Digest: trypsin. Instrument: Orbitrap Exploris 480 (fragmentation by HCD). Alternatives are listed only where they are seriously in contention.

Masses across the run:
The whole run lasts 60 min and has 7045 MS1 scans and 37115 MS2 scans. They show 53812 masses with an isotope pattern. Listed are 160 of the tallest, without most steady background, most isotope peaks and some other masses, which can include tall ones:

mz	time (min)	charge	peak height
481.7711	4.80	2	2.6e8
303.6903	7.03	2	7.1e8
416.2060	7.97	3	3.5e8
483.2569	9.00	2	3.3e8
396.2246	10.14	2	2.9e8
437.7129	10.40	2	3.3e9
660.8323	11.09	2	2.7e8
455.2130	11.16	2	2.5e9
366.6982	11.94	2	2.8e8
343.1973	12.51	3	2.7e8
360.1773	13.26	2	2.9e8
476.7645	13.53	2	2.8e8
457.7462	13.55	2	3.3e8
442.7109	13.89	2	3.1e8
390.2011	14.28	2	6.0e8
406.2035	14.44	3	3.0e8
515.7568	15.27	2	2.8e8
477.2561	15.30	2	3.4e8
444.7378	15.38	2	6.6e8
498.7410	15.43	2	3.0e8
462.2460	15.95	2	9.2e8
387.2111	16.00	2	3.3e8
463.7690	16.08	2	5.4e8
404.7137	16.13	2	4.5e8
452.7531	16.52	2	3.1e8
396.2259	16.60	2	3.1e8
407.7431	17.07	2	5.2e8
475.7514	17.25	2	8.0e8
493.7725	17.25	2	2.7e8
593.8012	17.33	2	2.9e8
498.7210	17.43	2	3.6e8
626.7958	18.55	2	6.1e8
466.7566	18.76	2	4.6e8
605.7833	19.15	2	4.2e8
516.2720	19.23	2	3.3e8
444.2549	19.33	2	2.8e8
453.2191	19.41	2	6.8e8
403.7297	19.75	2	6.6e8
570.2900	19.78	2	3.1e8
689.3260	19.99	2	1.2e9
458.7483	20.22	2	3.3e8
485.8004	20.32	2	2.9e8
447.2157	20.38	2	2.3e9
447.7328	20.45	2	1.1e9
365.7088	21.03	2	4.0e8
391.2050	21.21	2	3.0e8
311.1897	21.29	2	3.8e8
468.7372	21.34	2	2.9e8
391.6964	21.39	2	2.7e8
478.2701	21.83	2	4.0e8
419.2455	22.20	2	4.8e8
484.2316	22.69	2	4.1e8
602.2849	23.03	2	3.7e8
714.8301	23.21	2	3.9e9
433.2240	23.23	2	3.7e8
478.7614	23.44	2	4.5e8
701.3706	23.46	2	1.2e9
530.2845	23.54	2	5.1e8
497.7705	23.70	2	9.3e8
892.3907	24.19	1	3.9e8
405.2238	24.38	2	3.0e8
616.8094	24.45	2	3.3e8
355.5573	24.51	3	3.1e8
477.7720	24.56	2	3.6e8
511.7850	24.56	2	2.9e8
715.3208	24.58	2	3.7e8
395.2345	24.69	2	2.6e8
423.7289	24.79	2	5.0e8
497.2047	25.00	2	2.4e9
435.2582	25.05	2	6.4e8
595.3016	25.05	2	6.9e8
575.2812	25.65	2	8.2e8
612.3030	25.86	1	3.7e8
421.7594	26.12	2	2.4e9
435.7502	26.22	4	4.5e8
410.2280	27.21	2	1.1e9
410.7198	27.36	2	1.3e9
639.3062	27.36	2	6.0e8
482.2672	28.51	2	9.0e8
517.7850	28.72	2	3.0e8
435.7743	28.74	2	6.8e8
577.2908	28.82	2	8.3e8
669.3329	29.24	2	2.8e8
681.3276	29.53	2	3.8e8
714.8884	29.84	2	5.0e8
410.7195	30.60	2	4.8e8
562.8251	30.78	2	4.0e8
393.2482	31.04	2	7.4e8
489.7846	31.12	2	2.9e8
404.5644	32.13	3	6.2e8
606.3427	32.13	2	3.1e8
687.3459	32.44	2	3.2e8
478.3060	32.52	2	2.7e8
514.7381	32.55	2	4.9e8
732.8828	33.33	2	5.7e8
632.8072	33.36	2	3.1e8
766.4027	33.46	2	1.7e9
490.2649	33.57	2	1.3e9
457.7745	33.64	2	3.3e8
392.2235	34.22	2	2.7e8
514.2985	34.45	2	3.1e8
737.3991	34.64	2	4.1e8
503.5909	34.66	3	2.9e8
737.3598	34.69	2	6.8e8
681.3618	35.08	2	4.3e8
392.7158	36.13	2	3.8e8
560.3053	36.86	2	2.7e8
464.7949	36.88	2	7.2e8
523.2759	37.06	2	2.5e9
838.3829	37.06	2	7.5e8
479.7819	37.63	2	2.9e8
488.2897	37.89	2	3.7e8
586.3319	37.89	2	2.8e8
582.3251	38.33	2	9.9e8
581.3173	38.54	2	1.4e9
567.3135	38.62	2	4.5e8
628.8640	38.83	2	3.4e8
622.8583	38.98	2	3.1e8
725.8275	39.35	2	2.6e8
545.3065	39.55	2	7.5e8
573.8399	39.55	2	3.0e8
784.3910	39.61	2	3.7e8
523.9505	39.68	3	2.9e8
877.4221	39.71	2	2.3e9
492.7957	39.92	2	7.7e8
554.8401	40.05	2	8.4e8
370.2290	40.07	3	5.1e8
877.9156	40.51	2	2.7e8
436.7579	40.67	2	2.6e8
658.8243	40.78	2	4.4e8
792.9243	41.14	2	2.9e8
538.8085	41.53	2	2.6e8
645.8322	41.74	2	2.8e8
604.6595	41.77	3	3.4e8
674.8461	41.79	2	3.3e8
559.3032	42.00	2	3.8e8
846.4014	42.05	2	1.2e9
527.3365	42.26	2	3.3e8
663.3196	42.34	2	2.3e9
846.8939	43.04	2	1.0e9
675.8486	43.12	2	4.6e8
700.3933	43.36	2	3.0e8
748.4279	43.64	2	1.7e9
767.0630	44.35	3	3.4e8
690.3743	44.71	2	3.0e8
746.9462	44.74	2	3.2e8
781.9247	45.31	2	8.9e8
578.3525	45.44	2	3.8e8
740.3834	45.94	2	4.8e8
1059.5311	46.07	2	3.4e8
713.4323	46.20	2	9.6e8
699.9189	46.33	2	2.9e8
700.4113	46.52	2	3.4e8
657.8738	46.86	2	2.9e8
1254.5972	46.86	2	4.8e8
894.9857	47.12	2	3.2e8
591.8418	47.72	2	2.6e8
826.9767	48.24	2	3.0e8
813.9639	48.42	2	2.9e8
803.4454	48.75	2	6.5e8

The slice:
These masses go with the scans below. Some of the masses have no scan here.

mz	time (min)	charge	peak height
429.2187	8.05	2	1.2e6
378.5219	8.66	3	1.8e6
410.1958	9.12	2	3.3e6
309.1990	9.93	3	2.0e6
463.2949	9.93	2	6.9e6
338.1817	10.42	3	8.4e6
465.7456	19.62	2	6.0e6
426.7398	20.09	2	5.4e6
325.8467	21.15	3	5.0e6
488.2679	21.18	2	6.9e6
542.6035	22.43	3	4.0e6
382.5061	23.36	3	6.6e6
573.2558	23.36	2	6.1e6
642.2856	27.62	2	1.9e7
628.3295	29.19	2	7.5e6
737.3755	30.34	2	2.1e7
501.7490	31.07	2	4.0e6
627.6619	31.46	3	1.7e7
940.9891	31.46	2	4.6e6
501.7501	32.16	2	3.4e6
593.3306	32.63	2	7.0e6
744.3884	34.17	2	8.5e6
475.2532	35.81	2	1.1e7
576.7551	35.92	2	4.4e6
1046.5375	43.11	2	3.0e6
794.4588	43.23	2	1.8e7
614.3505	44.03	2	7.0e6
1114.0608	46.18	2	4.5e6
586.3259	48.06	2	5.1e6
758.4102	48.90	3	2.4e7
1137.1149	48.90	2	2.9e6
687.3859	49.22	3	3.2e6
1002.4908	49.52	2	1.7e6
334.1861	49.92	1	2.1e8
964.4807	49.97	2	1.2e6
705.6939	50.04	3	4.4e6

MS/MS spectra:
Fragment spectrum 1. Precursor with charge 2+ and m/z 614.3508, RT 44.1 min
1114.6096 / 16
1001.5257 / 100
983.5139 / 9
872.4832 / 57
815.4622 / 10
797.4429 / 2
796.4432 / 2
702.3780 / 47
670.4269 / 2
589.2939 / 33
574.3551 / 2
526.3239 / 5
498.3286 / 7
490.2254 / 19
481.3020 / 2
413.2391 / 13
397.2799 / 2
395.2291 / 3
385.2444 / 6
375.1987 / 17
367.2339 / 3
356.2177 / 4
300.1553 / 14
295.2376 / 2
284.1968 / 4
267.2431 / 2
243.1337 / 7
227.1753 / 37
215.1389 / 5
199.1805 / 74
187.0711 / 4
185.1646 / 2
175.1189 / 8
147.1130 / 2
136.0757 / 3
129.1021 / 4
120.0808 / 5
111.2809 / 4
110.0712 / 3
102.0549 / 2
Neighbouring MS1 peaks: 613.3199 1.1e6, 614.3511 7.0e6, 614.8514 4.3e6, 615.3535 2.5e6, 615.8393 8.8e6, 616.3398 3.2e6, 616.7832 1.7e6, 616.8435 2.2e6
What it could be:
1) ILEGLLVDAER, 99%
Annotation:
1001.5257 y9
199.1805 a2
872.4832 y8
702.3780 y6
227.1753 b2
589.2939 y5
490.2254 y4
375.1987 y3
1114.6096 y10
300.1553 internal LEG
413.2391 b4
815.4622 y7
983.5139 y9-H2O
175.1189 y1
243.1337 internal LE
498.3286 a5
385.2444 a4
215.1389 internal LE-CO
526.3239 b5
356.2177 b3
284.1968 internal GLL
187.0711 internal EG
395.2291 b4-H2O
102.0549 imm. E

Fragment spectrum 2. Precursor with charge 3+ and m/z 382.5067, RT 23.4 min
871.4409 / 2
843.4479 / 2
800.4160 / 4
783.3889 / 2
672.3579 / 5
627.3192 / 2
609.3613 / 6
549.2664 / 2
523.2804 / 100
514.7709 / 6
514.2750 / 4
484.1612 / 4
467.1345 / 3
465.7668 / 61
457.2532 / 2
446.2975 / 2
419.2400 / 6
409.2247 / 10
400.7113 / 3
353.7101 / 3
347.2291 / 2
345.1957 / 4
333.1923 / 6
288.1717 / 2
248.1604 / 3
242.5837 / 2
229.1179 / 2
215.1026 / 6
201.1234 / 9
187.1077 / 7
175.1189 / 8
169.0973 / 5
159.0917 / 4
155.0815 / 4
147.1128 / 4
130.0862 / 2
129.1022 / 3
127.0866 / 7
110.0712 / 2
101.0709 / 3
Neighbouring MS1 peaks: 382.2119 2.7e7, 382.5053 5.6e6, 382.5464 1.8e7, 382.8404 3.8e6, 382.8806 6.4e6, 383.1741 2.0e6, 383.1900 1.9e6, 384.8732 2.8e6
What it could be:
1) C[Carbamidomethyl]AHDLTDWK, 90%
Annotation:
333.1923 y2
147.1128 y1
484.1612 b4
159.0917 imm. W
129.1022 y1-H2O
549.2664 y4
110.0712 imm. H
130.0862 y1-NH3
242.5837 b4++

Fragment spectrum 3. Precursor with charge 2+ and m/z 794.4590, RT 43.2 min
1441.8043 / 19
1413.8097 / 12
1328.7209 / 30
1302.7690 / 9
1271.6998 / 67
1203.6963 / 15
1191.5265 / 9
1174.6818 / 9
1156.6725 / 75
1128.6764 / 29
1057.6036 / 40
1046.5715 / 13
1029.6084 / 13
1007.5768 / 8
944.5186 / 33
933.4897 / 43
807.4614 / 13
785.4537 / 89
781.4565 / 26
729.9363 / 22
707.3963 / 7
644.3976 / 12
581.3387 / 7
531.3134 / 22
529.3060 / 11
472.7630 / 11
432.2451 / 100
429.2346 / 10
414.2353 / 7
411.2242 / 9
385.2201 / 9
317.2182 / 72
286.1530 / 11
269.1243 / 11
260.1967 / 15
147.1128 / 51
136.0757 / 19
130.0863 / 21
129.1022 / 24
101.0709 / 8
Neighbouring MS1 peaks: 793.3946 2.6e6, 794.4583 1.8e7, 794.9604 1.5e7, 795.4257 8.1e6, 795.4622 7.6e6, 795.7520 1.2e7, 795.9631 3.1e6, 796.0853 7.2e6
What it could be: unidentified
Several fragments fit a peptide of similar m/z: ERVPVSIYLVNGIK (2+, m/z 793.97): y1 147.1128, y2 260.1967, b2 286.1530, y3 317.2182, b3 385.2201, b5 581.3387, b7 781.4565, b8 944.5186, b9 1057.6036, b10 1156.6725

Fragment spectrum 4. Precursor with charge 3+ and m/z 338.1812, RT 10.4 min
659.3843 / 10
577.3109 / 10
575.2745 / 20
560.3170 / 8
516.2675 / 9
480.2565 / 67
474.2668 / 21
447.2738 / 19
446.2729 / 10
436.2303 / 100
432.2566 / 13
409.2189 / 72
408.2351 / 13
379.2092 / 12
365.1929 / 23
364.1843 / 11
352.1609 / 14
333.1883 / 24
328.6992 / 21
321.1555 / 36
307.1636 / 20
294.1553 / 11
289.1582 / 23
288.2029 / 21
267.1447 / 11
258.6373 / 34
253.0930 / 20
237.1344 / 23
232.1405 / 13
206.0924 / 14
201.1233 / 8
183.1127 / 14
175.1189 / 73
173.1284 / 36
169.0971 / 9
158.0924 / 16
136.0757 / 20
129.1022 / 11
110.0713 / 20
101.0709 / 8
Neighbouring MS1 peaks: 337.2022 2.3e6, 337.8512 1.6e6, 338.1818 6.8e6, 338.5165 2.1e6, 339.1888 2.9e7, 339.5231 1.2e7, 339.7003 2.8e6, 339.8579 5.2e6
What it could be:
1) VHGAAPAAYR, 99%
Annotation:
436.2303 b5
175.1189 y1
409.2189 y3
480.2565 y4
321.1555 y2-NH3
365.1929 b4
289.1582 y5++
237.1344 b2
136.0757 imm. Y
110.0713 imm. H
158.0924 y1-NH3
408.2351 a5
294.1553 b3
267.1447 b6++
577.3109 y5
169.0971 internal AP

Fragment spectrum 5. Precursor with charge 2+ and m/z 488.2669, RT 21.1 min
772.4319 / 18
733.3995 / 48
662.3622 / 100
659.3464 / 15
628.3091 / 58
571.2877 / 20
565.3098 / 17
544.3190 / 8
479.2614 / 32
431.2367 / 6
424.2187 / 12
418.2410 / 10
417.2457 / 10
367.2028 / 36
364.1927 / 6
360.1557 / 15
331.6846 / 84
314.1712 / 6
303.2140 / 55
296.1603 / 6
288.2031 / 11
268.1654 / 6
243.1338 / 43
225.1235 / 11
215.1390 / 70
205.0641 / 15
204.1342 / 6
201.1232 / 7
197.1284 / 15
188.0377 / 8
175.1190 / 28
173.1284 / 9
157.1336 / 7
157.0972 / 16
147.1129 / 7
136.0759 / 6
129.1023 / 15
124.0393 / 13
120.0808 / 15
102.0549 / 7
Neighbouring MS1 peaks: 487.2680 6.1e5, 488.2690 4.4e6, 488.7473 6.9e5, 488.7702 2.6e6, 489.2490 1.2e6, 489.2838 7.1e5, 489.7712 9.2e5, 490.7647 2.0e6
What it could be:
1) ELAPFDKR, 99%
Annotation:
662.3622 y5
331.6846 y5++
215.1390 a2
303.2140 y2
733.3995 y6
243.1338 b2
367.2028 y6++
479.2614 p-H2O++
175.1190 y1
565.3098 y4
120.0808 imm. F
360.1557 internal PFD
225.1235 b2-H2O
418.2410 y3
102.0549 a1
296.1603 b3-H2O
314.1712 b3

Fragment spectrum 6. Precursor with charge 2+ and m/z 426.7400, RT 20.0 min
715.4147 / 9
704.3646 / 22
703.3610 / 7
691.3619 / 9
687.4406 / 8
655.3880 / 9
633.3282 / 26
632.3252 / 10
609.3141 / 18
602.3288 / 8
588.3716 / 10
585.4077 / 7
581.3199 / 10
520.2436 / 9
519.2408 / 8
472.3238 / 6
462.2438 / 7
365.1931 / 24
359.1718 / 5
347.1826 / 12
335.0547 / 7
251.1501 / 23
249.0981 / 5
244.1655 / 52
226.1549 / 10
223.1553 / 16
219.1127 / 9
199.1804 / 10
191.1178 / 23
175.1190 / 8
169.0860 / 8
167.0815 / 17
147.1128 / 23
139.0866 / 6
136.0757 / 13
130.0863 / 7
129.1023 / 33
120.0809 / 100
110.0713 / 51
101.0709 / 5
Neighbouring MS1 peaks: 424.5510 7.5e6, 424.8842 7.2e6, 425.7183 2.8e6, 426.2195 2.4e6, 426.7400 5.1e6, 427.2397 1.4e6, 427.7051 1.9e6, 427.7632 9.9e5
What it could be:
1) HLNPFPK, 99%
Annotation:
120.0809 imm. F
244.1655 y2
110.0713 imm. H
129.1023 y1-H2O
365.1931 b3
147.1128 y1
251.1501 b2
609.3141 b5
223.1553 a2
347.1826 b3-H2O
226.1549 y2-H2O
581.3199 a5
715.4147 y6
602.3288 y5
130.0863 y1-NH3
462.2438 b4
359.1718 internal NPF

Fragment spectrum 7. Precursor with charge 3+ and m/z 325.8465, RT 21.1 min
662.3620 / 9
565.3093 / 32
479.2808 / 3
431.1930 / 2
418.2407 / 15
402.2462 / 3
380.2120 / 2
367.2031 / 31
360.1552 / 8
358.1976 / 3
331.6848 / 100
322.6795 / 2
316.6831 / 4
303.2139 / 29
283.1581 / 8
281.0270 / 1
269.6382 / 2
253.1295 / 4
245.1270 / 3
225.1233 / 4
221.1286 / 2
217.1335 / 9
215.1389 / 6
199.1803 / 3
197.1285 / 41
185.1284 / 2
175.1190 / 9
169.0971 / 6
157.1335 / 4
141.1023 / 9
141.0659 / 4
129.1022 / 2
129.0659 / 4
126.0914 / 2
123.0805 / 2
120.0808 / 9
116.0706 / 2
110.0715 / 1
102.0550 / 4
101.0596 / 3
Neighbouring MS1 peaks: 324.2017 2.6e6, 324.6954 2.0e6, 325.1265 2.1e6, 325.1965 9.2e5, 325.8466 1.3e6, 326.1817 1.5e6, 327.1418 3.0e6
Same neutral mass as scan 5, in a different charge state and at about the same time. Shared peaks include that scan's y1, y2, y3, y4, y5, y5++ and y6++.
What it could be:
1) ELAPFDKR, 99%
Annotation:
331.6848 y5++
565.3093 y4
367.2031 y6++
303.2139 y2
418.2407 y3
662.3620 y5
141.1023 internal AP-CO
120.0808 imm. F
175.1190 y1
217.1335 internal PF-CO
283.1581 y4++
360.1552 internal PFD
215.1389 a2
169.0971 internal AP
102.0550 a1
225.1233 b2-H2O
157.1335 internal LA-CO
245.1270 internal PF
358.1976 y6-H2O++
185.1284 internal LA
431.1930 internal APFD
322.6795 y5-H2O++

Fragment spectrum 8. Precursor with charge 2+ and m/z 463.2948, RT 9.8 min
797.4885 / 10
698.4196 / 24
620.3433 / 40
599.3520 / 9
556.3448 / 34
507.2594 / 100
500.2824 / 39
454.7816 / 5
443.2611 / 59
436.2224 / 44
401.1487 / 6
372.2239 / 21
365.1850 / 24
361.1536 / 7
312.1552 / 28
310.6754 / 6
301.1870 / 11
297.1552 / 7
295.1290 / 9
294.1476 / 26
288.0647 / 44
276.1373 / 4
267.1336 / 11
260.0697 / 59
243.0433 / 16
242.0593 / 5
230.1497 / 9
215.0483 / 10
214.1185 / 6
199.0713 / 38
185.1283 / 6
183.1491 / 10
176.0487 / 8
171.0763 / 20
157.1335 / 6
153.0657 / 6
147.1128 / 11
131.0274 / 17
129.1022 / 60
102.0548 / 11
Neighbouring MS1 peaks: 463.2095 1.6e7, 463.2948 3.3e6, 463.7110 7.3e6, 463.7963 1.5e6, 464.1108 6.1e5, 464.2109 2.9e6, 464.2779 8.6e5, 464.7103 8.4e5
What it could be:
1) KVVVPAQGK, 90%
Annotation:
129.1022 y1-H2O
500.2824 y5
698.4196 y7
147.1128 y1
797.4885 y8
599.3520 y6
454.7816 p-NH3++

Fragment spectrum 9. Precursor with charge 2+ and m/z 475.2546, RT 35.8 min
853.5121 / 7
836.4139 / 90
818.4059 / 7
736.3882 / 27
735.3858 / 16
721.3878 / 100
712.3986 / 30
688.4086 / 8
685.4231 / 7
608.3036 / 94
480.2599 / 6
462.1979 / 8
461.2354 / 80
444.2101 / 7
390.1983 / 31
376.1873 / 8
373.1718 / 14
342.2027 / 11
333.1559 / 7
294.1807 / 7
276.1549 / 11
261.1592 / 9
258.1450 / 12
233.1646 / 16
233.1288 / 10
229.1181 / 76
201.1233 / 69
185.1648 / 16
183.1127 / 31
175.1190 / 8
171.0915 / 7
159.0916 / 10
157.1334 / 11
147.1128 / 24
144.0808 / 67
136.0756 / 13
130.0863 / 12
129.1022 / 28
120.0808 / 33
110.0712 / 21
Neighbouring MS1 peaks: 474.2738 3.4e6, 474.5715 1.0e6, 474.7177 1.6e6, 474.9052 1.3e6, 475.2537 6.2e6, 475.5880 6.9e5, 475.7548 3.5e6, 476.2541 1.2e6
What it could be:
1) LDLFANEK, 99%
Annotation:
721.3878 y6
608.3036 y5
836.4139 y7
461.2354 y4
229.1181 b2
201.1233 a2
120.0808 imm. F
390.1983 y3
129.1022 y1-H2O
147.1128 y1
233.1646 internal LF-CO
373.1718 y3-NH3
258.1450 y2-H2O
130.0863 y1-NH3
342.2027 b3
276.1549 y2
261.1592 internal LF
376.1873 internal DLF
462.1979 internal FANE
818.4059 y7-H2O
333.1559 internal FAN
444.2101 y4-NH3

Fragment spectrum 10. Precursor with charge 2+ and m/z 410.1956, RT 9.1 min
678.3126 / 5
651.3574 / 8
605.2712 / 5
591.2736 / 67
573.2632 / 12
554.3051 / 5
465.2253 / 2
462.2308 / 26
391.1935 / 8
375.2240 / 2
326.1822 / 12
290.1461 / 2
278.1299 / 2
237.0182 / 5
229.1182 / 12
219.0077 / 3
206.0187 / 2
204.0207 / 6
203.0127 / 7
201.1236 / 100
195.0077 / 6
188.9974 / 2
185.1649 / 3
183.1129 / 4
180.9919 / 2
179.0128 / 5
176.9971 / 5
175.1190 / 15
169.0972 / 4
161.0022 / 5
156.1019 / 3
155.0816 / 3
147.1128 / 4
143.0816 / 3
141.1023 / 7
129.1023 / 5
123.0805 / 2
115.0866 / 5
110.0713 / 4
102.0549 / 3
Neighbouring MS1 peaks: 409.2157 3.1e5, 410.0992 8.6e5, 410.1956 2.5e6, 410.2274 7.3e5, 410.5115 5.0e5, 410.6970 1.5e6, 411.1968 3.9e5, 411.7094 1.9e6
What it could be:
1) DIEATDR, 90%
Annotation:
201.1236 a2
591.2736 y5
462.2308 y4
175.1190 y1
229.1182 b2
573.2632 y5-H2O
391.1935 y3
102.0549 imm. E
290.1461 y2

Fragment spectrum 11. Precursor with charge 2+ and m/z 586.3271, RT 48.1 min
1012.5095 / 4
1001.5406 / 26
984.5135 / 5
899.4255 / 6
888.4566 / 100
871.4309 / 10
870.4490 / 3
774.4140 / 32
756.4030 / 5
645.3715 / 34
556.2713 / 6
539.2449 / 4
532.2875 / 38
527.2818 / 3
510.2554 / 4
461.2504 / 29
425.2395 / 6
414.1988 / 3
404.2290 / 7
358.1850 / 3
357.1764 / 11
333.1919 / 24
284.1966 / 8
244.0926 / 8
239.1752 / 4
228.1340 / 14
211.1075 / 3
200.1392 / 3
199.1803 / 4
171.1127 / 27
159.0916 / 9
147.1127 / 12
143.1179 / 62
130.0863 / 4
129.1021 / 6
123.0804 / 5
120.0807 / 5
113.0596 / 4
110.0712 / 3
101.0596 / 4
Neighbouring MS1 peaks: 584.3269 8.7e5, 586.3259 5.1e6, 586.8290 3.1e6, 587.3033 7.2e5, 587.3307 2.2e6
What it could be:
1) GLINELAGAWK, 99%
Annotation:
888.4566 y8
143.1179 a2
532.2875 y5
645.3715 y6
774.4140 y7
461.2504 y4
171.1127 b2
1001.5406 y9
333.1919 y2
228.1340 internal IN
147.1127 y1
357.1764 internal INE
871.4309 y8-NH3
159.0916 imm. W
244.0926 internal NE
284.1966 b3
404.2290 y3
129.1021 y1-H2O
984.5135 y9-NH3
756.4030 y7-H2O
510.2554 b5-NH3
130.0863 y1-NH3
527.2818 b5
870.4490 y8-H2O
200.1392 internal IN-CO

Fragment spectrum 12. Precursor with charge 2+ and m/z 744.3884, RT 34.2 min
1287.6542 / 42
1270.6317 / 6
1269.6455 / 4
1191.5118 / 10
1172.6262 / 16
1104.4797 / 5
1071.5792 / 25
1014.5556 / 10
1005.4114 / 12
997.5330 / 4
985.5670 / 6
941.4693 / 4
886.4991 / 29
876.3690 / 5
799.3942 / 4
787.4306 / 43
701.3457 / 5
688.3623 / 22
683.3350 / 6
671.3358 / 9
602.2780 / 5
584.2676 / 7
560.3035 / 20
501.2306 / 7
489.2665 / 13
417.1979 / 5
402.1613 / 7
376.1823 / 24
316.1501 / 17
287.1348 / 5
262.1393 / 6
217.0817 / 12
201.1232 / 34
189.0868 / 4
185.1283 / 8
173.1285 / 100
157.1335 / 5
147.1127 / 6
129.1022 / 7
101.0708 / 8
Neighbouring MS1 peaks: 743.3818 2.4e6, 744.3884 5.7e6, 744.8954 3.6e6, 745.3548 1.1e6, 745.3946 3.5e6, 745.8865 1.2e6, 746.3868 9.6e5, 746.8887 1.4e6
What it could be:
1) TVDTGQVVQAINDK, 99%
Annotation:
173.1285 a2
787.4306 y7
1287.6542 y12
201.1232 b2
886.4991 y8
1071.5792 y10
376.1823 y3
688.3623 y6
560.3035 y5
316.1501 b3
1172.6262 y11
489.2665 y4
217.0817 internal DT
1014.5556 y9
671.3358 y6-NH3
101.0708 imm. Q
185.1283 internal AI
402.1613 internal DTGQ
129.1022 y1-H2O
584.2676 b6-H2O
262.1393 y2
147.1127 y1
1270.6317 y12-NH3
683.3350 b7-H2O
417.1979 b4
602.2780 b6
701.3457 b7
287.1348 internal TGQ
157.1335 internal AI-CO
189.0868 internal DT-CO
997.5330 y9-NH3
1269.6455 y12-H2O

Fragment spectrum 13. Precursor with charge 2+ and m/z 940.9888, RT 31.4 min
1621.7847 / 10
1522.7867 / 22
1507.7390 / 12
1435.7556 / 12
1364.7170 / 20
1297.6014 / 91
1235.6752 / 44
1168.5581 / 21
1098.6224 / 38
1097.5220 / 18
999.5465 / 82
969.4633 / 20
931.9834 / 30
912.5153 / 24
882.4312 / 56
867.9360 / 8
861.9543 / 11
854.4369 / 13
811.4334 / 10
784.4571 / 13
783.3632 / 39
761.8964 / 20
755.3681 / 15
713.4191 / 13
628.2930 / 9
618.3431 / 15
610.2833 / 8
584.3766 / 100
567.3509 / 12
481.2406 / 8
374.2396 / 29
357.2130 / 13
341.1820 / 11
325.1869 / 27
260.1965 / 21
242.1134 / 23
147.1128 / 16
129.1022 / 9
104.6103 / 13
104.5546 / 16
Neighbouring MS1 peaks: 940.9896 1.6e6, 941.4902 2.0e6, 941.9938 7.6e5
What it could be:
1) GTTVSAEHVSGAAEPLNLK, 99%
Annotation:
584.3766 y5
1297.6014 b14
999.5465 y10
882.4312 b9
1235.6752 y12
783.3632 b8
1098.6224 y11
931.9834 p-H2O++
374.2396 y3
325.1869 internal PLN
912.5153 y9
242.1134 b3-H2O
1522.7867 y15
1168.5581 b13
260.1965 y2
1364.7170 y13
761.8964 y15++
969.4633 b10
1097.5220 b12
147.1128 y1
618.3431 y12++
755.3681 a8
713.4191 y6
784.4571 y7
357.2130 y3-NH3
854.4369 a9
1507.7390 b16
1435.7556 y14
567.3509 y5-NH3
341.1820 b4-H2O
861.9543 y17++
811.4334 y16++
1621.7847 b17
129.1022 y1-H2O
628.2930 b7-H2O
867.9360 b18++

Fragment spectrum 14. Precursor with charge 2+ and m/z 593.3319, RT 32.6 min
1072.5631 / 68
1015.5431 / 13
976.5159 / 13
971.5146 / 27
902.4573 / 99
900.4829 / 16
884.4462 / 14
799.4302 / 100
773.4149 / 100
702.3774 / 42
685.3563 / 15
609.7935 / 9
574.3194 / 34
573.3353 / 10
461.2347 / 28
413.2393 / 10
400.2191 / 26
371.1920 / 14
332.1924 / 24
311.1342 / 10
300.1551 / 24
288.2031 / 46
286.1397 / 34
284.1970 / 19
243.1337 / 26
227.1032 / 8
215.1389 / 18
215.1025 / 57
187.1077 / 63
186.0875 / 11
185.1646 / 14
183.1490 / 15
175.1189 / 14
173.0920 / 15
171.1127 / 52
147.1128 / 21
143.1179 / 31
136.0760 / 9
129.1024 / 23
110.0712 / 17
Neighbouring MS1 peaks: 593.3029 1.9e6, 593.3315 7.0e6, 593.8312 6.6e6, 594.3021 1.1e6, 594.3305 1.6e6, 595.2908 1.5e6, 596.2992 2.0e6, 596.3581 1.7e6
What it could be:
1) IGIEAQIENAK, 90%
Annotation:
773.4149 y7
902.4573 y8
1072.5631 y10
171.1127 b2
702.3774 y6
574.3194 y5
143.1179 a2
461.2347 y4
243.1337 internal IE
300.1551 internal GIE
332.1924 y3
129.1024 y1-H2O
147.1128 y1
284.1970 b3
215.1389 internal IE-CO
685.3563 y6-NH3
884.4462 y8-H2O
371.1920 internal QIE
1015.5431 y9
186.0875 internal NA
413.2393 b4
Likely also present: DVATPEVADIR (2+, m/z 593.31): y1 175.1189, b2 215.1025, b3 286.1397, y2 288.2031, y5 573.3353, y7 799.4302, y8 900.4829, y9 971.5146

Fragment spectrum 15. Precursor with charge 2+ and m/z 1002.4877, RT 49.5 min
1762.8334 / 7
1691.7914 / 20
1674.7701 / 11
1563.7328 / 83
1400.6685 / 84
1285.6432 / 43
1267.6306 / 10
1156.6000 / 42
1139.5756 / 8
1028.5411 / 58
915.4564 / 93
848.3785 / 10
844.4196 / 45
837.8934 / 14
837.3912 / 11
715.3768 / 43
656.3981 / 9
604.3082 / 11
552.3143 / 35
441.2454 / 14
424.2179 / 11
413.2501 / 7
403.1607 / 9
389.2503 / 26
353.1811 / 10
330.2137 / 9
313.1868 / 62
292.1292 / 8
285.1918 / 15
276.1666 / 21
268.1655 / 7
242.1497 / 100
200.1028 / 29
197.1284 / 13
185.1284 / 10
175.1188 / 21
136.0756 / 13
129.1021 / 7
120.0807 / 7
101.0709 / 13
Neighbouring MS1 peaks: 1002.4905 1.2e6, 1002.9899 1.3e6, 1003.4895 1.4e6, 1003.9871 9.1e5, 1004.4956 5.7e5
What it could be:
1) GALAQYDEQLAEYYLTR, 99%
Annotation:
242.1497 b3
915.4564 y7
1400.6685 y11
1563.7328 y12
313.1868 b4
1028.5411 y8
844.4196 y6
715.3768 y5
1285.6432 y10
1156.6000 y9
552.3143 y4
200.1028 internal AQ
389.2503 y3
175.1188 y1
276.1666 y2
1691.7914 y13
285.1918 a4
441.2454 b5
837.8934 y13-NH3++
101.0709 a2
136.0756 imm. Y
1674.7701 y13-NH3
837.3912 y13-H2O++
604.3082 b6
424.2179 b5-NH3
848.3785 b8
185.1284 internal AL
1267.6306 y10-H2O
1139.5756 y9-NH3
292.1292 internal QY
413.2501 a5
1762.8334 y14

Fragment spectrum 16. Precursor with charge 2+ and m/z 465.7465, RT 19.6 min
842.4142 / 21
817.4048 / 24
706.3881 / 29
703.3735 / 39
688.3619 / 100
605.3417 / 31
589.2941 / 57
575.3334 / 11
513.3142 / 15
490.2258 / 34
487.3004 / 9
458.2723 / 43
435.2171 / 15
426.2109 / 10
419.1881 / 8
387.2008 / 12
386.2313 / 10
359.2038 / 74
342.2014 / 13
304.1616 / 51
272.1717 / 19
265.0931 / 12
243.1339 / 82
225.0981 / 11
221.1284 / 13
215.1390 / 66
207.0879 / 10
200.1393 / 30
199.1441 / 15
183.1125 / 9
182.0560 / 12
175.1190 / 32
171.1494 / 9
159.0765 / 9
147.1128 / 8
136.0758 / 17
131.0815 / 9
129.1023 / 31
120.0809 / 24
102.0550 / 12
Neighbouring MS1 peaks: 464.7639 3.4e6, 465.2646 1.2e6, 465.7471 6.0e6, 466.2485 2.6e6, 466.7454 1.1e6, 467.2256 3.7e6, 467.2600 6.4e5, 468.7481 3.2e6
What it could be:
1) LEVVADER, 99%
Annotation:
688.3619 y6
243.1339 b2
215.1390 a2
589.2941 y5
304.1616 y2
490.2258 y4
175.1190 y1
817.4048 y7
199.1441 internal VV
342.2014 b3
102.0550 imm. E
171.1494 internal VV-CO
419.1881 y3

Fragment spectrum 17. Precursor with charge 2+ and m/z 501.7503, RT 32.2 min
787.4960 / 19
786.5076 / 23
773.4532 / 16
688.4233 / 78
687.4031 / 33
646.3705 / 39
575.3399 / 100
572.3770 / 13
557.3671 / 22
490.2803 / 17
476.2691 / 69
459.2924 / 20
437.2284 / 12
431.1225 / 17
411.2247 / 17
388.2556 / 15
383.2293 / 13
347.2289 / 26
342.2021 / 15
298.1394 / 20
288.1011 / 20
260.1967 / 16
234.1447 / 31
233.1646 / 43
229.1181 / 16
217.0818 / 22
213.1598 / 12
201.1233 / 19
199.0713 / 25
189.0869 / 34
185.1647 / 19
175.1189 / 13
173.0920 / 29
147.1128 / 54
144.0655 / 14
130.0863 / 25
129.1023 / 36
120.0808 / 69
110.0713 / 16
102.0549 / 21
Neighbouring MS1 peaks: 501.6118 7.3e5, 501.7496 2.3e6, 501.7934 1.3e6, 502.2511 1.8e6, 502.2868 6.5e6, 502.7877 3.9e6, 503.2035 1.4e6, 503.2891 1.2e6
What it could be:
1) [Delta:H(2)C(2)]-EC[Carbamidomethyl]DLAGAIK, 90%
Annotation:
147.1128 y1
129.1023 y1-H2O
687.4031 y7
130.0863 y1-NH3
102.0549 imm. E
459.2924 y5
288.1011 a2
431.1225 b3
260.1967 y2
388.2556 y4
572.3770 y6

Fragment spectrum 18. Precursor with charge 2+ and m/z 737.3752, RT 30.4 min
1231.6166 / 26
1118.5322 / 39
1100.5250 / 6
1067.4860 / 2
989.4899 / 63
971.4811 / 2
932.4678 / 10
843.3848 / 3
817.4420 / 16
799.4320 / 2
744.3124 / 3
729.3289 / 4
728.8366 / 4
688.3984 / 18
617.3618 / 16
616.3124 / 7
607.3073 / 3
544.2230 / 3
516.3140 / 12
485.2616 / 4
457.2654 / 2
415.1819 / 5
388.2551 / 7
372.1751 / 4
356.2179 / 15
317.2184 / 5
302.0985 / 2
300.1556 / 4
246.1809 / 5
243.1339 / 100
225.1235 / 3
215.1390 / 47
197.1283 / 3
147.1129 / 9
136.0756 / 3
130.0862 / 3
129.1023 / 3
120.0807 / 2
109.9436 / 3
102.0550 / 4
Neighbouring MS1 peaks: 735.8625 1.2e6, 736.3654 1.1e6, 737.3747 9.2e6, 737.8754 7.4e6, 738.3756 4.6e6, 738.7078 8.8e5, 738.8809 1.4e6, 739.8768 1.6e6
What it could be:
1) LELEGDEATGAAAVK, 99%
Annotation:
243.1339 b2
989.4899 y11
215.1390 a2
1118.5322 y12
1231.6166 y13
688.3984 y8
617.3618 y7
817.4420 y9
356.2179 b3
516.3140 y6
932.4678 y10
147.1129 y1
616.3124 y13++
388.2551 y4
1100.5250 y12-H2O
317.2184 y3
415.1819 internal LEGD
246.1809 y2
485.2616 b4
300.1556 internal LEG
102.0550 imm. E
372.1751 internal ELE
130.0862 y1-NH3
225.1235 b2-H2O
129.1023 y1-H2O
607.3073 y13-H2O++
971.4811 y11-H2O
302.0985 internal EGD
457.2654 a4
799.4320 y9-H2O

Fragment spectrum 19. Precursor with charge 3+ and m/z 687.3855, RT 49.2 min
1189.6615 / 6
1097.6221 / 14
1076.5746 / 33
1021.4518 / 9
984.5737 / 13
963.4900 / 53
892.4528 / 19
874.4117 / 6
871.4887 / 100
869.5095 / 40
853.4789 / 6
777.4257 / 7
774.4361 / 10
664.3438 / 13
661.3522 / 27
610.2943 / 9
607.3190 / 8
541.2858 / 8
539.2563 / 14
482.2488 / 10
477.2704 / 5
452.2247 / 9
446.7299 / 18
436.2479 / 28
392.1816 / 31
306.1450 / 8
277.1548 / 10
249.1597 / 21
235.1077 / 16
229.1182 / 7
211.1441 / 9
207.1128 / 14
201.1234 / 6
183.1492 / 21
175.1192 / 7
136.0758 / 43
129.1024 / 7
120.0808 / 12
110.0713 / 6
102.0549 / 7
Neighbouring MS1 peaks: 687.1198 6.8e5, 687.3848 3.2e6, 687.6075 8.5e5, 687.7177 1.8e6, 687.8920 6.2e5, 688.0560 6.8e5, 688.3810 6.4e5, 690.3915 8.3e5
What it could be:
1) GHVAELGLDAIIPIGGEGTLK, 90%
Annotation:
871.4887 y9
963.4900 b10
1076.5746 b11
436.2479 y9++
661.3522 y7
183.1492 internal IP-CO
892.4528 b9
446.7299 b9++
664.3438 b7
984.5737 y10
774.4361 y8
482.2488 b10++
211.1441 internal IP
607.3190 b6
777.4257 b8
102.0549 imm. E
129.1024 y1-H2O
229.1182 internal LD
1189.6615 b12
201.1234 y4-NH3++
110.0713 imm. H
853.4789 y9-H2O

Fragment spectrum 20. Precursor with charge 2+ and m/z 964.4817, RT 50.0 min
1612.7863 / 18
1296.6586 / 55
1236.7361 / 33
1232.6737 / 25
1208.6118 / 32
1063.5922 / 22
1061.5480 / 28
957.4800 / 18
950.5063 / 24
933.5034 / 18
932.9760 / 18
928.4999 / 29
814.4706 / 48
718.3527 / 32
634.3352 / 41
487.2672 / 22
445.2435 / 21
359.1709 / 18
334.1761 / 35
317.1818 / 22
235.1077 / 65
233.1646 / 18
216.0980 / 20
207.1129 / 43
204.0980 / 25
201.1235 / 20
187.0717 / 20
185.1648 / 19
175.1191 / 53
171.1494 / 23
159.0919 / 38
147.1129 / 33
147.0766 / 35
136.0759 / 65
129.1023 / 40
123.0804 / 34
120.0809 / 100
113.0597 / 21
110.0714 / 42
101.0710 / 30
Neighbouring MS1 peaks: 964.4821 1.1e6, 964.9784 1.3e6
What it could be:
1) DFDAIRPVFFSTSQLGQ, 90%
Annotation:
120.0809 imm. F
235.1077 a2
147.0766 y1
718.3527 b6
1208.6118 b10
101.0710 imm. Q
1061.5480 b9
204.0980 y2
317.1818 y3
445.2435 y4
187.0717 y2-NH3

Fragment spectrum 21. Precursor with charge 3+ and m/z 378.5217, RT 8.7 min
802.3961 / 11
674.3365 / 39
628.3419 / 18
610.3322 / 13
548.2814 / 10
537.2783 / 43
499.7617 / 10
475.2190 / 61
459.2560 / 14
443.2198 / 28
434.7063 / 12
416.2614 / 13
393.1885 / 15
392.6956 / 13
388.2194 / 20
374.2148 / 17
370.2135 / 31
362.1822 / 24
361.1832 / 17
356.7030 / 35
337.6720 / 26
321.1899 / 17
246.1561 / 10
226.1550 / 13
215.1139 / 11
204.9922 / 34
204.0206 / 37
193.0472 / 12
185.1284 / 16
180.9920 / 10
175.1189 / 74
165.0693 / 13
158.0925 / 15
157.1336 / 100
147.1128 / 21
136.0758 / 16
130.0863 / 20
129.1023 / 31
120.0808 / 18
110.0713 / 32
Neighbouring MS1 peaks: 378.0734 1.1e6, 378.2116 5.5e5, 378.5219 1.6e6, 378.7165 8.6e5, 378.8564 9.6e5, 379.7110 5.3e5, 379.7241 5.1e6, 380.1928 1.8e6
What it could be:
1) AIM[Oxidation]QHYQAR, 99%
Annotation:
157.1336 a2
175.1189 y1
475.2190 y7++
537.2783 y4
674.3365 y5
110.0713 imm. H
443.2198 y7-CH4SO++
337.6720 y5++
374.2148 y3
136.0758 imm. Y
185.1284 b2
393.1885 y6-NH3++
158.0925 y1-NH3
802.3961 y6
246.1561 y2

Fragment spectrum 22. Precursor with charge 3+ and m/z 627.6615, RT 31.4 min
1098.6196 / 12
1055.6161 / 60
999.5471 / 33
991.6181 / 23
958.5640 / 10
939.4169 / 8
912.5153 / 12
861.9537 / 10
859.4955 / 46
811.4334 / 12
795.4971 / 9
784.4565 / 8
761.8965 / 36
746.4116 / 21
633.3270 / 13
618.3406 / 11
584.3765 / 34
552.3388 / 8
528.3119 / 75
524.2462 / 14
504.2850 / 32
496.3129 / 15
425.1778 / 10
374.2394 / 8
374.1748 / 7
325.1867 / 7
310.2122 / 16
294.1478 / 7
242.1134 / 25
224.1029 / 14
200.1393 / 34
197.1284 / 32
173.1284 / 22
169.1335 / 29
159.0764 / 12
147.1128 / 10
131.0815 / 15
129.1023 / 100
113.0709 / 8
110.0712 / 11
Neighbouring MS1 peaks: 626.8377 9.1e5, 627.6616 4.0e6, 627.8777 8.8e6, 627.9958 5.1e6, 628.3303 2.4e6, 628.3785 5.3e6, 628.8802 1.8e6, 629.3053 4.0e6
The same neutral mass as scan 13, in a different charge state and at about the same time. Recurring here: that scan's y7, y9, y10, y11, y12++, y15++, y16++ and y17++.
What it could be:
1) GTTVSAEHVSGAAEPLNLK, 99%
Annotation:
129.1023 y1-H2O
761.8965 y15++
584.3765 y5
999.5471 y10
242.1134 b3-H2O
131.0815 a2
912.5153 y9
159.0764 b2
811.4334 y16++
1098.6196 y11
110.0712 imm. H
618.3406 y12++
147.1128 y1
861.9537 y17++
425.1778 internal SAEH
784.4565 y7
374.2394 y3
325.1867 internal PLN
Likely also present: AKPVLLEPIM[Oxidation]K (2+, m/z 627.88): b2 200.1393, y2 294.1478, y4 504.2850, y5 633.3270, y6 746.4116, y7 859.4955, y8 958.5640, y9 1055.6161

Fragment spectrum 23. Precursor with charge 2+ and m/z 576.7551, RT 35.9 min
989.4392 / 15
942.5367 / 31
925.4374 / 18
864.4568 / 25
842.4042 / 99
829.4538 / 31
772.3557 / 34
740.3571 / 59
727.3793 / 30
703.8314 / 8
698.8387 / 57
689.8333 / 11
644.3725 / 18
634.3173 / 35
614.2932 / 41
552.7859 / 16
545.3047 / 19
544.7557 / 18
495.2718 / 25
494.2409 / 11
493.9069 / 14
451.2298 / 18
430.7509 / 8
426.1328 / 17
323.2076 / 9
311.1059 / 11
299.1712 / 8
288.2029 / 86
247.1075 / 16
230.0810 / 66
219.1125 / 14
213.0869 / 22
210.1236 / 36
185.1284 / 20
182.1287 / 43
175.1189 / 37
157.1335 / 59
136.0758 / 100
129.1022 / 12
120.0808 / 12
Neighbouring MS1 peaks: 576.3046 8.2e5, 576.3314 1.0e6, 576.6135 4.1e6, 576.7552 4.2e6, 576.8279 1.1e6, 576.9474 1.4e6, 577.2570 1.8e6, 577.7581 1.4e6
What it could be:
1) YM[Oxidation]DLYFER, 99%
Annotation:
136.0758 imm. Y
842.4042 y6
614.2932 y4
175.1189 y1
727.3793 y5
451.2298 y3
925.4374 y7-CH4SO
544.7557 p-CH4SO++
426.1328 b3
247.1075 b2-CH4SO
989.4392 y7
120.0808 imm. F
311.1059 b2

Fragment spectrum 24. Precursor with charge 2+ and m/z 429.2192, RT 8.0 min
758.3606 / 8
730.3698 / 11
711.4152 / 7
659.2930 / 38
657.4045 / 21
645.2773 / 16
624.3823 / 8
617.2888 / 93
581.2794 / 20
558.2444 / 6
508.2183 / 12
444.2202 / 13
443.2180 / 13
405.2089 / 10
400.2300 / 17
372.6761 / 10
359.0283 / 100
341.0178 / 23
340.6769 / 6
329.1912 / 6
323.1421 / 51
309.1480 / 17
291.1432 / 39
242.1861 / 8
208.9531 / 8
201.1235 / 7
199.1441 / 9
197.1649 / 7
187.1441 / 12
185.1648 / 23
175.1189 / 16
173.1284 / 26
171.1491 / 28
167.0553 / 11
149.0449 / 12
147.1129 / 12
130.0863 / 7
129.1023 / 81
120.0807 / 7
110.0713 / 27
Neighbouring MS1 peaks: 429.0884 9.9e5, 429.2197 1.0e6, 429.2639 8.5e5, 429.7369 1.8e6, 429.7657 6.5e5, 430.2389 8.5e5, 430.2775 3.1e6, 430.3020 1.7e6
What it could be:
1) VVTDHMR, 90%
Annotation:
659.2930 y5
171.1491 a2
110.0713 imm. H
175.1189 y1
443.2180 y3
199.1441 b2
758.3606 y6
558.2444 y4

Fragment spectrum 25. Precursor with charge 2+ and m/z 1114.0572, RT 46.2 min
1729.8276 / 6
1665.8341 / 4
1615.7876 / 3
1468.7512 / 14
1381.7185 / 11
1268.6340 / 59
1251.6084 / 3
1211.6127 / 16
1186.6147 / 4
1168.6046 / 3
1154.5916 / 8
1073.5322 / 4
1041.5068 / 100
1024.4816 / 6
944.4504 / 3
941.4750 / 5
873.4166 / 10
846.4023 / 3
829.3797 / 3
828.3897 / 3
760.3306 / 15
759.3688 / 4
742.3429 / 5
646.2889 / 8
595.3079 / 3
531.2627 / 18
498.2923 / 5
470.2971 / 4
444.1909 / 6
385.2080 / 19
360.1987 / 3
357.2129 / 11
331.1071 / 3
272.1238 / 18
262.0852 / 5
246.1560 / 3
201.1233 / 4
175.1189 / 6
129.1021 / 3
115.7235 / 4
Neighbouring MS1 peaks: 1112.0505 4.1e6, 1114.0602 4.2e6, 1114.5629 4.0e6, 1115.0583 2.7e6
What it could be:
1) GVDIINM[Oxidation]SIGGLPALNDGNNAR, 99%
Annotation:
1041.5068 y10
1268.6340 y13
385.2080 b4
531.2627 y5
272.1238 b3
1211.6127 y12
760.3306 y7
1468.7512 y15
1381.7185 y14
357.2129 a4
873.4166 y8
646.2889 y6
1154.5916 y11
1024.4816 y10-NH3
1729.8276 y17
175.1189 y1
498.2923 b5
941.4750 b9-H2O
262.0852 internal NM[Oxidation]
742.3429 b7-NH3
759.3688 b7
201.1233 internal SI
470.2971 a5
1186.6147 b12
1665.8341 y17-CH4SO
1073.5322 b11
828.3897 b8-H2O
846.4023 b8
1615.7876 y16
829.3797 b8-NH3
595.3079 b6-NH3
1251.6084 y13-NH3
944.4504 y9
360.1987 y3
246.1560 y2
1168.6046 b12-H2O
129.1021 a2

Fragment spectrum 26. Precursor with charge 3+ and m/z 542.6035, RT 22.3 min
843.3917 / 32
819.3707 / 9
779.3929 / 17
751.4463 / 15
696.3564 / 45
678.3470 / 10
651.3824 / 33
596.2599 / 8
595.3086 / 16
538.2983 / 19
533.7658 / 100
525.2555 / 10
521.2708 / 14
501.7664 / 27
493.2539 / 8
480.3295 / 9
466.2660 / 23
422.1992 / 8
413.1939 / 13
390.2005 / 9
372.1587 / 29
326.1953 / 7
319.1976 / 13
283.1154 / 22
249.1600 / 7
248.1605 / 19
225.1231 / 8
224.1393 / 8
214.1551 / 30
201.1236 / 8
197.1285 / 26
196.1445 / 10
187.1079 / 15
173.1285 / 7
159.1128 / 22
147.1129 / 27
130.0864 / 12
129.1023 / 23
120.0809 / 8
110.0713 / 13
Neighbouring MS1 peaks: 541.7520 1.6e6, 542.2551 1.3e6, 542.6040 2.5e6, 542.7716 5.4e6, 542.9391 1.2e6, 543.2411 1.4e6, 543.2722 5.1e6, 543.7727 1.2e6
What it could be:
1) RIPIVGDEHADM[Oxidation]EK, 60%
Annotation:
147.1129 y1
129.1023 y1-H2O
751.4463 b7
521.2708 p-CH4SO+++
110.0713 imm. H
130.0864 y1-NH3
480.3295 b4
Likely also present: QIM[Oxidation]TEFATK (2+, m/z 542.77): y2 248.1605, y3 319.1976, y4 466.2660, y5 595.3086, y6 696.3564, y7 843.3917

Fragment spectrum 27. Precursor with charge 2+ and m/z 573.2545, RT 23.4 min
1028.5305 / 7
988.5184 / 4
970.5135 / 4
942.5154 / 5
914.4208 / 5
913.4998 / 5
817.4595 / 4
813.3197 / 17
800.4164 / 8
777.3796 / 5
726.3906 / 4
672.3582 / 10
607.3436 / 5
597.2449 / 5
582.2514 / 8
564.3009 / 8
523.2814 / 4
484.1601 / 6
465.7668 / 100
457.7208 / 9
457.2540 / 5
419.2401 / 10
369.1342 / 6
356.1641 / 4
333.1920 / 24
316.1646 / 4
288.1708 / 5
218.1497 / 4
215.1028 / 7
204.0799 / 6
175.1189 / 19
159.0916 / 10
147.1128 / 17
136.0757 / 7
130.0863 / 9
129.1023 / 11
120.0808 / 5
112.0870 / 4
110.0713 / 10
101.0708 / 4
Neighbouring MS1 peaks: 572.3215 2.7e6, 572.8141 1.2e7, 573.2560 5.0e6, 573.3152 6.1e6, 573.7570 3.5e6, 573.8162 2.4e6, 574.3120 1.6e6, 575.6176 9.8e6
Same neutral mass as scan 2, at another charge and at about the same time. The peaks in common include that scan's b4, y1 and y2.
What it could be:
1) C[Carbamidomethyl]AHDLTDWK, 99%
Annotation:
333.1920 y2
813.3197 b7
147.1128 y1
129.1023 y1-H2O
110.0713 imm. H
159.0916 imm. W
457.7208 y7++
130.0863 y1-NH3
369.1342 b3
204.0799 a2
484.1601 b4
777.3796 y6
597.2449 b5
316.1646 y2-NH3

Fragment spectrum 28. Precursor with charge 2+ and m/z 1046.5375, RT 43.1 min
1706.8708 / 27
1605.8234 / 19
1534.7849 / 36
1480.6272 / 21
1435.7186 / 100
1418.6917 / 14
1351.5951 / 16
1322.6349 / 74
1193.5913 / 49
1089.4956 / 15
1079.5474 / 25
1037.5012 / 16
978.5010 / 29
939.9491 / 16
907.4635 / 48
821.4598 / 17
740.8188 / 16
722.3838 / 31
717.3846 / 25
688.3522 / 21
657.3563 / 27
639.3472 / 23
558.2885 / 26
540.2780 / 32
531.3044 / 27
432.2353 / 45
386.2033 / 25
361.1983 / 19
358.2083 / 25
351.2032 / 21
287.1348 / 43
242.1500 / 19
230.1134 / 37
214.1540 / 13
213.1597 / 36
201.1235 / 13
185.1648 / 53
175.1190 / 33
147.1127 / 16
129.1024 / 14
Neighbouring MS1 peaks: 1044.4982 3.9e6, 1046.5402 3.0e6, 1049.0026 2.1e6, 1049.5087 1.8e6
What it could be:
1) TQGVTAVIENTAGQGSNLGFK, 99%
Annotation:
1435.7186 y14
1322.6349 y13
185.1648 internal VI-CO
1193.5913 y12
907.4635 y9
287.1348 b3
230.1134 b2
1534.7849 y15
213.1597 internal VI
540.2780 y11++
722.3838 y7
978.5010 y10
1706.8708 y17
657.3563 b7
558.2885 b6
1079.5474 y11
386.2033 b4
358.2083 a4
639.3472 b7-H2O
351.2032 y3
1605.8234 y16
147.1127 y1
1418.6917 y14-NH3
129.1024 y1-H2O
201.1235 internal VT

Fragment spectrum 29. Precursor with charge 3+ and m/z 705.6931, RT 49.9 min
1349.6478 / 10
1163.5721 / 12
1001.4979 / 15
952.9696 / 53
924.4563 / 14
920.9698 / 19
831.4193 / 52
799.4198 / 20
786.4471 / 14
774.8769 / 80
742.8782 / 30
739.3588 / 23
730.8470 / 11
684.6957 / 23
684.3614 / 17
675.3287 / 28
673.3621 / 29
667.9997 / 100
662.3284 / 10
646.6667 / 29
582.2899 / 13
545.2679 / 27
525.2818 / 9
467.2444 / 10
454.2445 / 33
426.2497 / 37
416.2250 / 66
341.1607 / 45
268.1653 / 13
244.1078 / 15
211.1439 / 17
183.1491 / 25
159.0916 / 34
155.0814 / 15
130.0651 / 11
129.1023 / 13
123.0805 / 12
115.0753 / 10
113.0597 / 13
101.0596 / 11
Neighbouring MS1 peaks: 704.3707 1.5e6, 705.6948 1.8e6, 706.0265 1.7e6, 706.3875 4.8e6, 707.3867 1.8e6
What it could be:
1) LPGWIAQWTEM[Oxidation]IKEPGSR, 99%
Annotation:
667.9997 y17+++
774.8769 y13++
416.2250 y4
952.9696 y16++
831.4193 y14++
341.1607 internal PGW
426.2497 a4
159.0916 imm. W
454.2445 b4
742.8782 y13-CH4SO++
673.3621 y6
675.3287 y11++
545.2679 y5
183.1491 a2
684.6957 p-CH4SO+++ isotope
739.3588 y12++
799.4198 y14-CH4SO++
920.9698 y16-CH4SO++
684.3614 p-CH4SO+++
211.1439 b2
1001.4979 y17++
155.0814 internal PG
244.1078 internal GW
924.4563 y15++
786.4471 y7
582.2899 y10++
268.1653 b3
1163.5721 y10
730.8470 y12-NH3++
467.2444 y8++
1349.6478 y11
525.2818 internal PGWIA

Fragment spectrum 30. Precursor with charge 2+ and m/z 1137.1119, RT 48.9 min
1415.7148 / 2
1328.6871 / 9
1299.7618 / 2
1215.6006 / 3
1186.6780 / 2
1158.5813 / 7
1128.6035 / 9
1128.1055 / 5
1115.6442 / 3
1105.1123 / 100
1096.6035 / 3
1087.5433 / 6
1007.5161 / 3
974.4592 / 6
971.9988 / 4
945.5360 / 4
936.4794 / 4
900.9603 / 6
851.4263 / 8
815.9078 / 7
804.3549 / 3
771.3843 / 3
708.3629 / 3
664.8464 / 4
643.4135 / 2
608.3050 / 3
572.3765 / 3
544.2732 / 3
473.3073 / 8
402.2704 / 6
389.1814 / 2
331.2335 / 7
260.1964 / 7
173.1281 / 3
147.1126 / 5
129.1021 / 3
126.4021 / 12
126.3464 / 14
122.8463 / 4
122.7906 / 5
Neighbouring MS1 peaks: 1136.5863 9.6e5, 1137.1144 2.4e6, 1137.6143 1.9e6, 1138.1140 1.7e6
What it could be:
1) RLM[Oxidation]EEEGILAGISSGAAVAAALK, 99%
Annotation:
1105.1123 p-CH4SO++
1128.6035 p-NH3++
1328.6871 b12
851.4263 b17++
473.3073 y5
260.1964 y2
1158.5813 b10
815.9078 b16++
331.2335 y3
402.2704 y4
974.4592 b8
1087.5433 b9
900.9603 b18++
147.1126 y1
1128.1055 p-H2O++
945.5360 y11
936.4794 b19++
971.9988 b20++
664.8464 b12++
1215.6006 b11
608.3050 b11++
804.3549 b6
771.3843 b15-H2O++
129.1021 y1-H2O
572.3765 y6
1115.6442 y13
1007.5161 b21++
708.3629 b13++
1186.6780 y14
643.4135 y7
1415.7148 b13
1299.7618 y15

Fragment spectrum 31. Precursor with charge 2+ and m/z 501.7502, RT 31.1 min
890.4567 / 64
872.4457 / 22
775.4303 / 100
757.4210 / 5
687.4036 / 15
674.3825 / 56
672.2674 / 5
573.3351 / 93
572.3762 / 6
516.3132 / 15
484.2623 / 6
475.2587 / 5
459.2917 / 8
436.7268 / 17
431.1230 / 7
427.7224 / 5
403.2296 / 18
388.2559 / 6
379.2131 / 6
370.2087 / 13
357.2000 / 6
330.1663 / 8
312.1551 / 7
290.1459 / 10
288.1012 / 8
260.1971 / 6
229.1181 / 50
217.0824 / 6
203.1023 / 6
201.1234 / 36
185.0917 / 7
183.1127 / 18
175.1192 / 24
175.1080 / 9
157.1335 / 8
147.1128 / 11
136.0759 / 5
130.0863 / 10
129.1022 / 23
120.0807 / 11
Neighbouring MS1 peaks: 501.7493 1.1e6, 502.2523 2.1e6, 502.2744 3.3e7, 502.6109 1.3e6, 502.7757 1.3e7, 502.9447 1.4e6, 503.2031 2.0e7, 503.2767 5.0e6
What it could be:
1) [Delta:H(2)C(2)]-EC[Carbamidomethyl]DLAGAIK, 40%
Annotation:
129.1022 y1-H2O
687.4036 y7
147.1128 y1
130.0863 y1-NH3
459.2917 y5
288.1012 a2
431.1230 b3
388.2559 y4
260.1971 y2
572.3762 y6
672.2674 b6

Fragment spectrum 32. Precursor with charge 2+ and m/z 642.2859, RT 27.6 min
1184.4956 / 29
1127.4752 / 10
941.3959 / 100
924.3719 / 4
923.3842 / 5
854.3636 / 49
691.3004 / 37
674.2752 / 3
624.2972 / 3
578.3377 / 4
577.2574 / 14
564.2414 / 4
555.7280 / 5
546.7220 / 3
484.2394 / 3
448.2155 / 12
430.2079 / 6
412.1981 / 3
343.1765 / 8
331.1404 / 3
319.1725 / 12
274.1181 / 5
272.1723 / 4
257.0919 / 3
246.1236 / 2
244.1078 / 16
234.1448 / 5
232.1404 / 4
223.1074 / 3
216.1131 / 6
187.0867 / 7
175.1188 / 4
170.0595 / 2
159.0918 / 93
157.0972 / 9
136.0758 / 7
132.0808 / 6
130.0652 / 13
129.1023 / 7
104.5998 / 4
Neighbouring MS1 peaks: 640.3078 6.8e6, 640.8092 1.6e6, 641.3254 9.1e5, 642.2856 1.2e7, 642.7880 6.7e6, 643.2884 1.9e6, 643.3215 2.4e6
What it could be:
1) VGWSYNEESGR, 99%
Annotation:
941.3959 y8
159.0918 imm. W
854.3636 y7
691.3004 y6
1184.4956 y10
244.1078 internal GW
577.2574 y5
448.2155 y4
319.1725 y3
1127.4752 y9
157.0972 b2
343.1765 b3
136.0758 imm. Y
129.1023 a2
216.1131 internal GW-CO
430.2079 b4
923.3842 y8-H2O
274.1181 internal WS
555.7280 y9-NH3++
175.1188 y1
564.2414 y9++
924.3719 y8-NH3
232.1404 y2
674.2752 y6-NH3
331.1404 internal GWS
412.1981 b4-H2O
246.1236 internal WS-CO

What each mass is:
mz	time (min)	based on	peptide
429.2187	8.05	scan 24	VVTDHMR
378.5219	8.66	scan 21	AIM[Oxidation]QHYQAR
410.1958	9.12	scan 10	DIEATDR
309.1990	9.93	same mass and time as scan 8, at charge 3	KVVVPAQGK
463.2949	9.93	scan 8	KVVVPAQGK
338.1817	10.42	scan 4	VHGAAPAAYR
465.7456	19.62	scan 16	LEVVADER
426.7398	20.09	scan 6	HLNPFPK
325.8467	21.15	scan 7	ELAPFDKR
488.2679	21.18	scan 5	ELAPFDKR
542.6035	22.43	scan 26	RIPIVGDEHADM[Oxidation]EK (uncertain)
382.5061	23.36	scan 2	C[Carbamidomethyl]AHDLTDWK
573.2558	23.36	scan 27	C[Carbamidomethyl]AHDLTDWK
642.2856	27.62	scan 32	VGWSYNEESGR
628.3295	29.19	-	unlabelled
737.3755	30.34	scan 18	LELEGDEATGAAAVK
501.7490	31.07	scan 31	[Delta:H(2)C(2)]-EC[Carbamidomethyl]DLAGAIK (only a guess)
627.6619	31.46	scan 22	GTTVSAEHVSGAAEPLNLK
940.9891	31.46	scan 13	GTTVSAEHVSGAAEPLNLK
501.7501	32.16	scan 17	[Delta:H(2)C(2)]-EC[Carbamidomethyl]DLAGAIK
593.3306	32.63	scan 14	IGIEAQIENAK
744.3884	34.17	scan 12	TVDTGQVVQAINDK
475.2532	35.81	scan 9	LDLFANEK
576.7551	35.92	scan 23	YM[Oxidation]DLYFER
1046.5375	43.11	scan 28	TQGVTAVIENTAGQGSNLGFK
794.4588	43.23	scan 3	unlabelled
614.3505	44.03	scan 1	ILEGLLVDAER
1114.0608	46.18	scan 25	GVDIINM[Oxidation]SIGGLPALNDGNNAR
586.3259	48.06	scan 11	GLINELAGAWK
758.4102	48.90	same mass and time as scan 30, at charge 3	RLM[Oxidation]EEEGILAGISSGAAVAAALK
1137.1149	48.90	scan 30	RLM[Oxidation]EEEGILAGISSGAAVAAALK
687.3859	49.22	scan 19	GHVAELGLDAIIPIGGEGTLK
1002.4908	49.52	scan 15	GALAQYDEQLAEYYLTR
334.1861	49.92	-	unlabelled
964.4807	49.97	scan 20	DFDAIRPVFFSTSQLGQ
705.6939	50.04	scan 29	LPGWIAQWTEM[Oxidation]IKEPGSR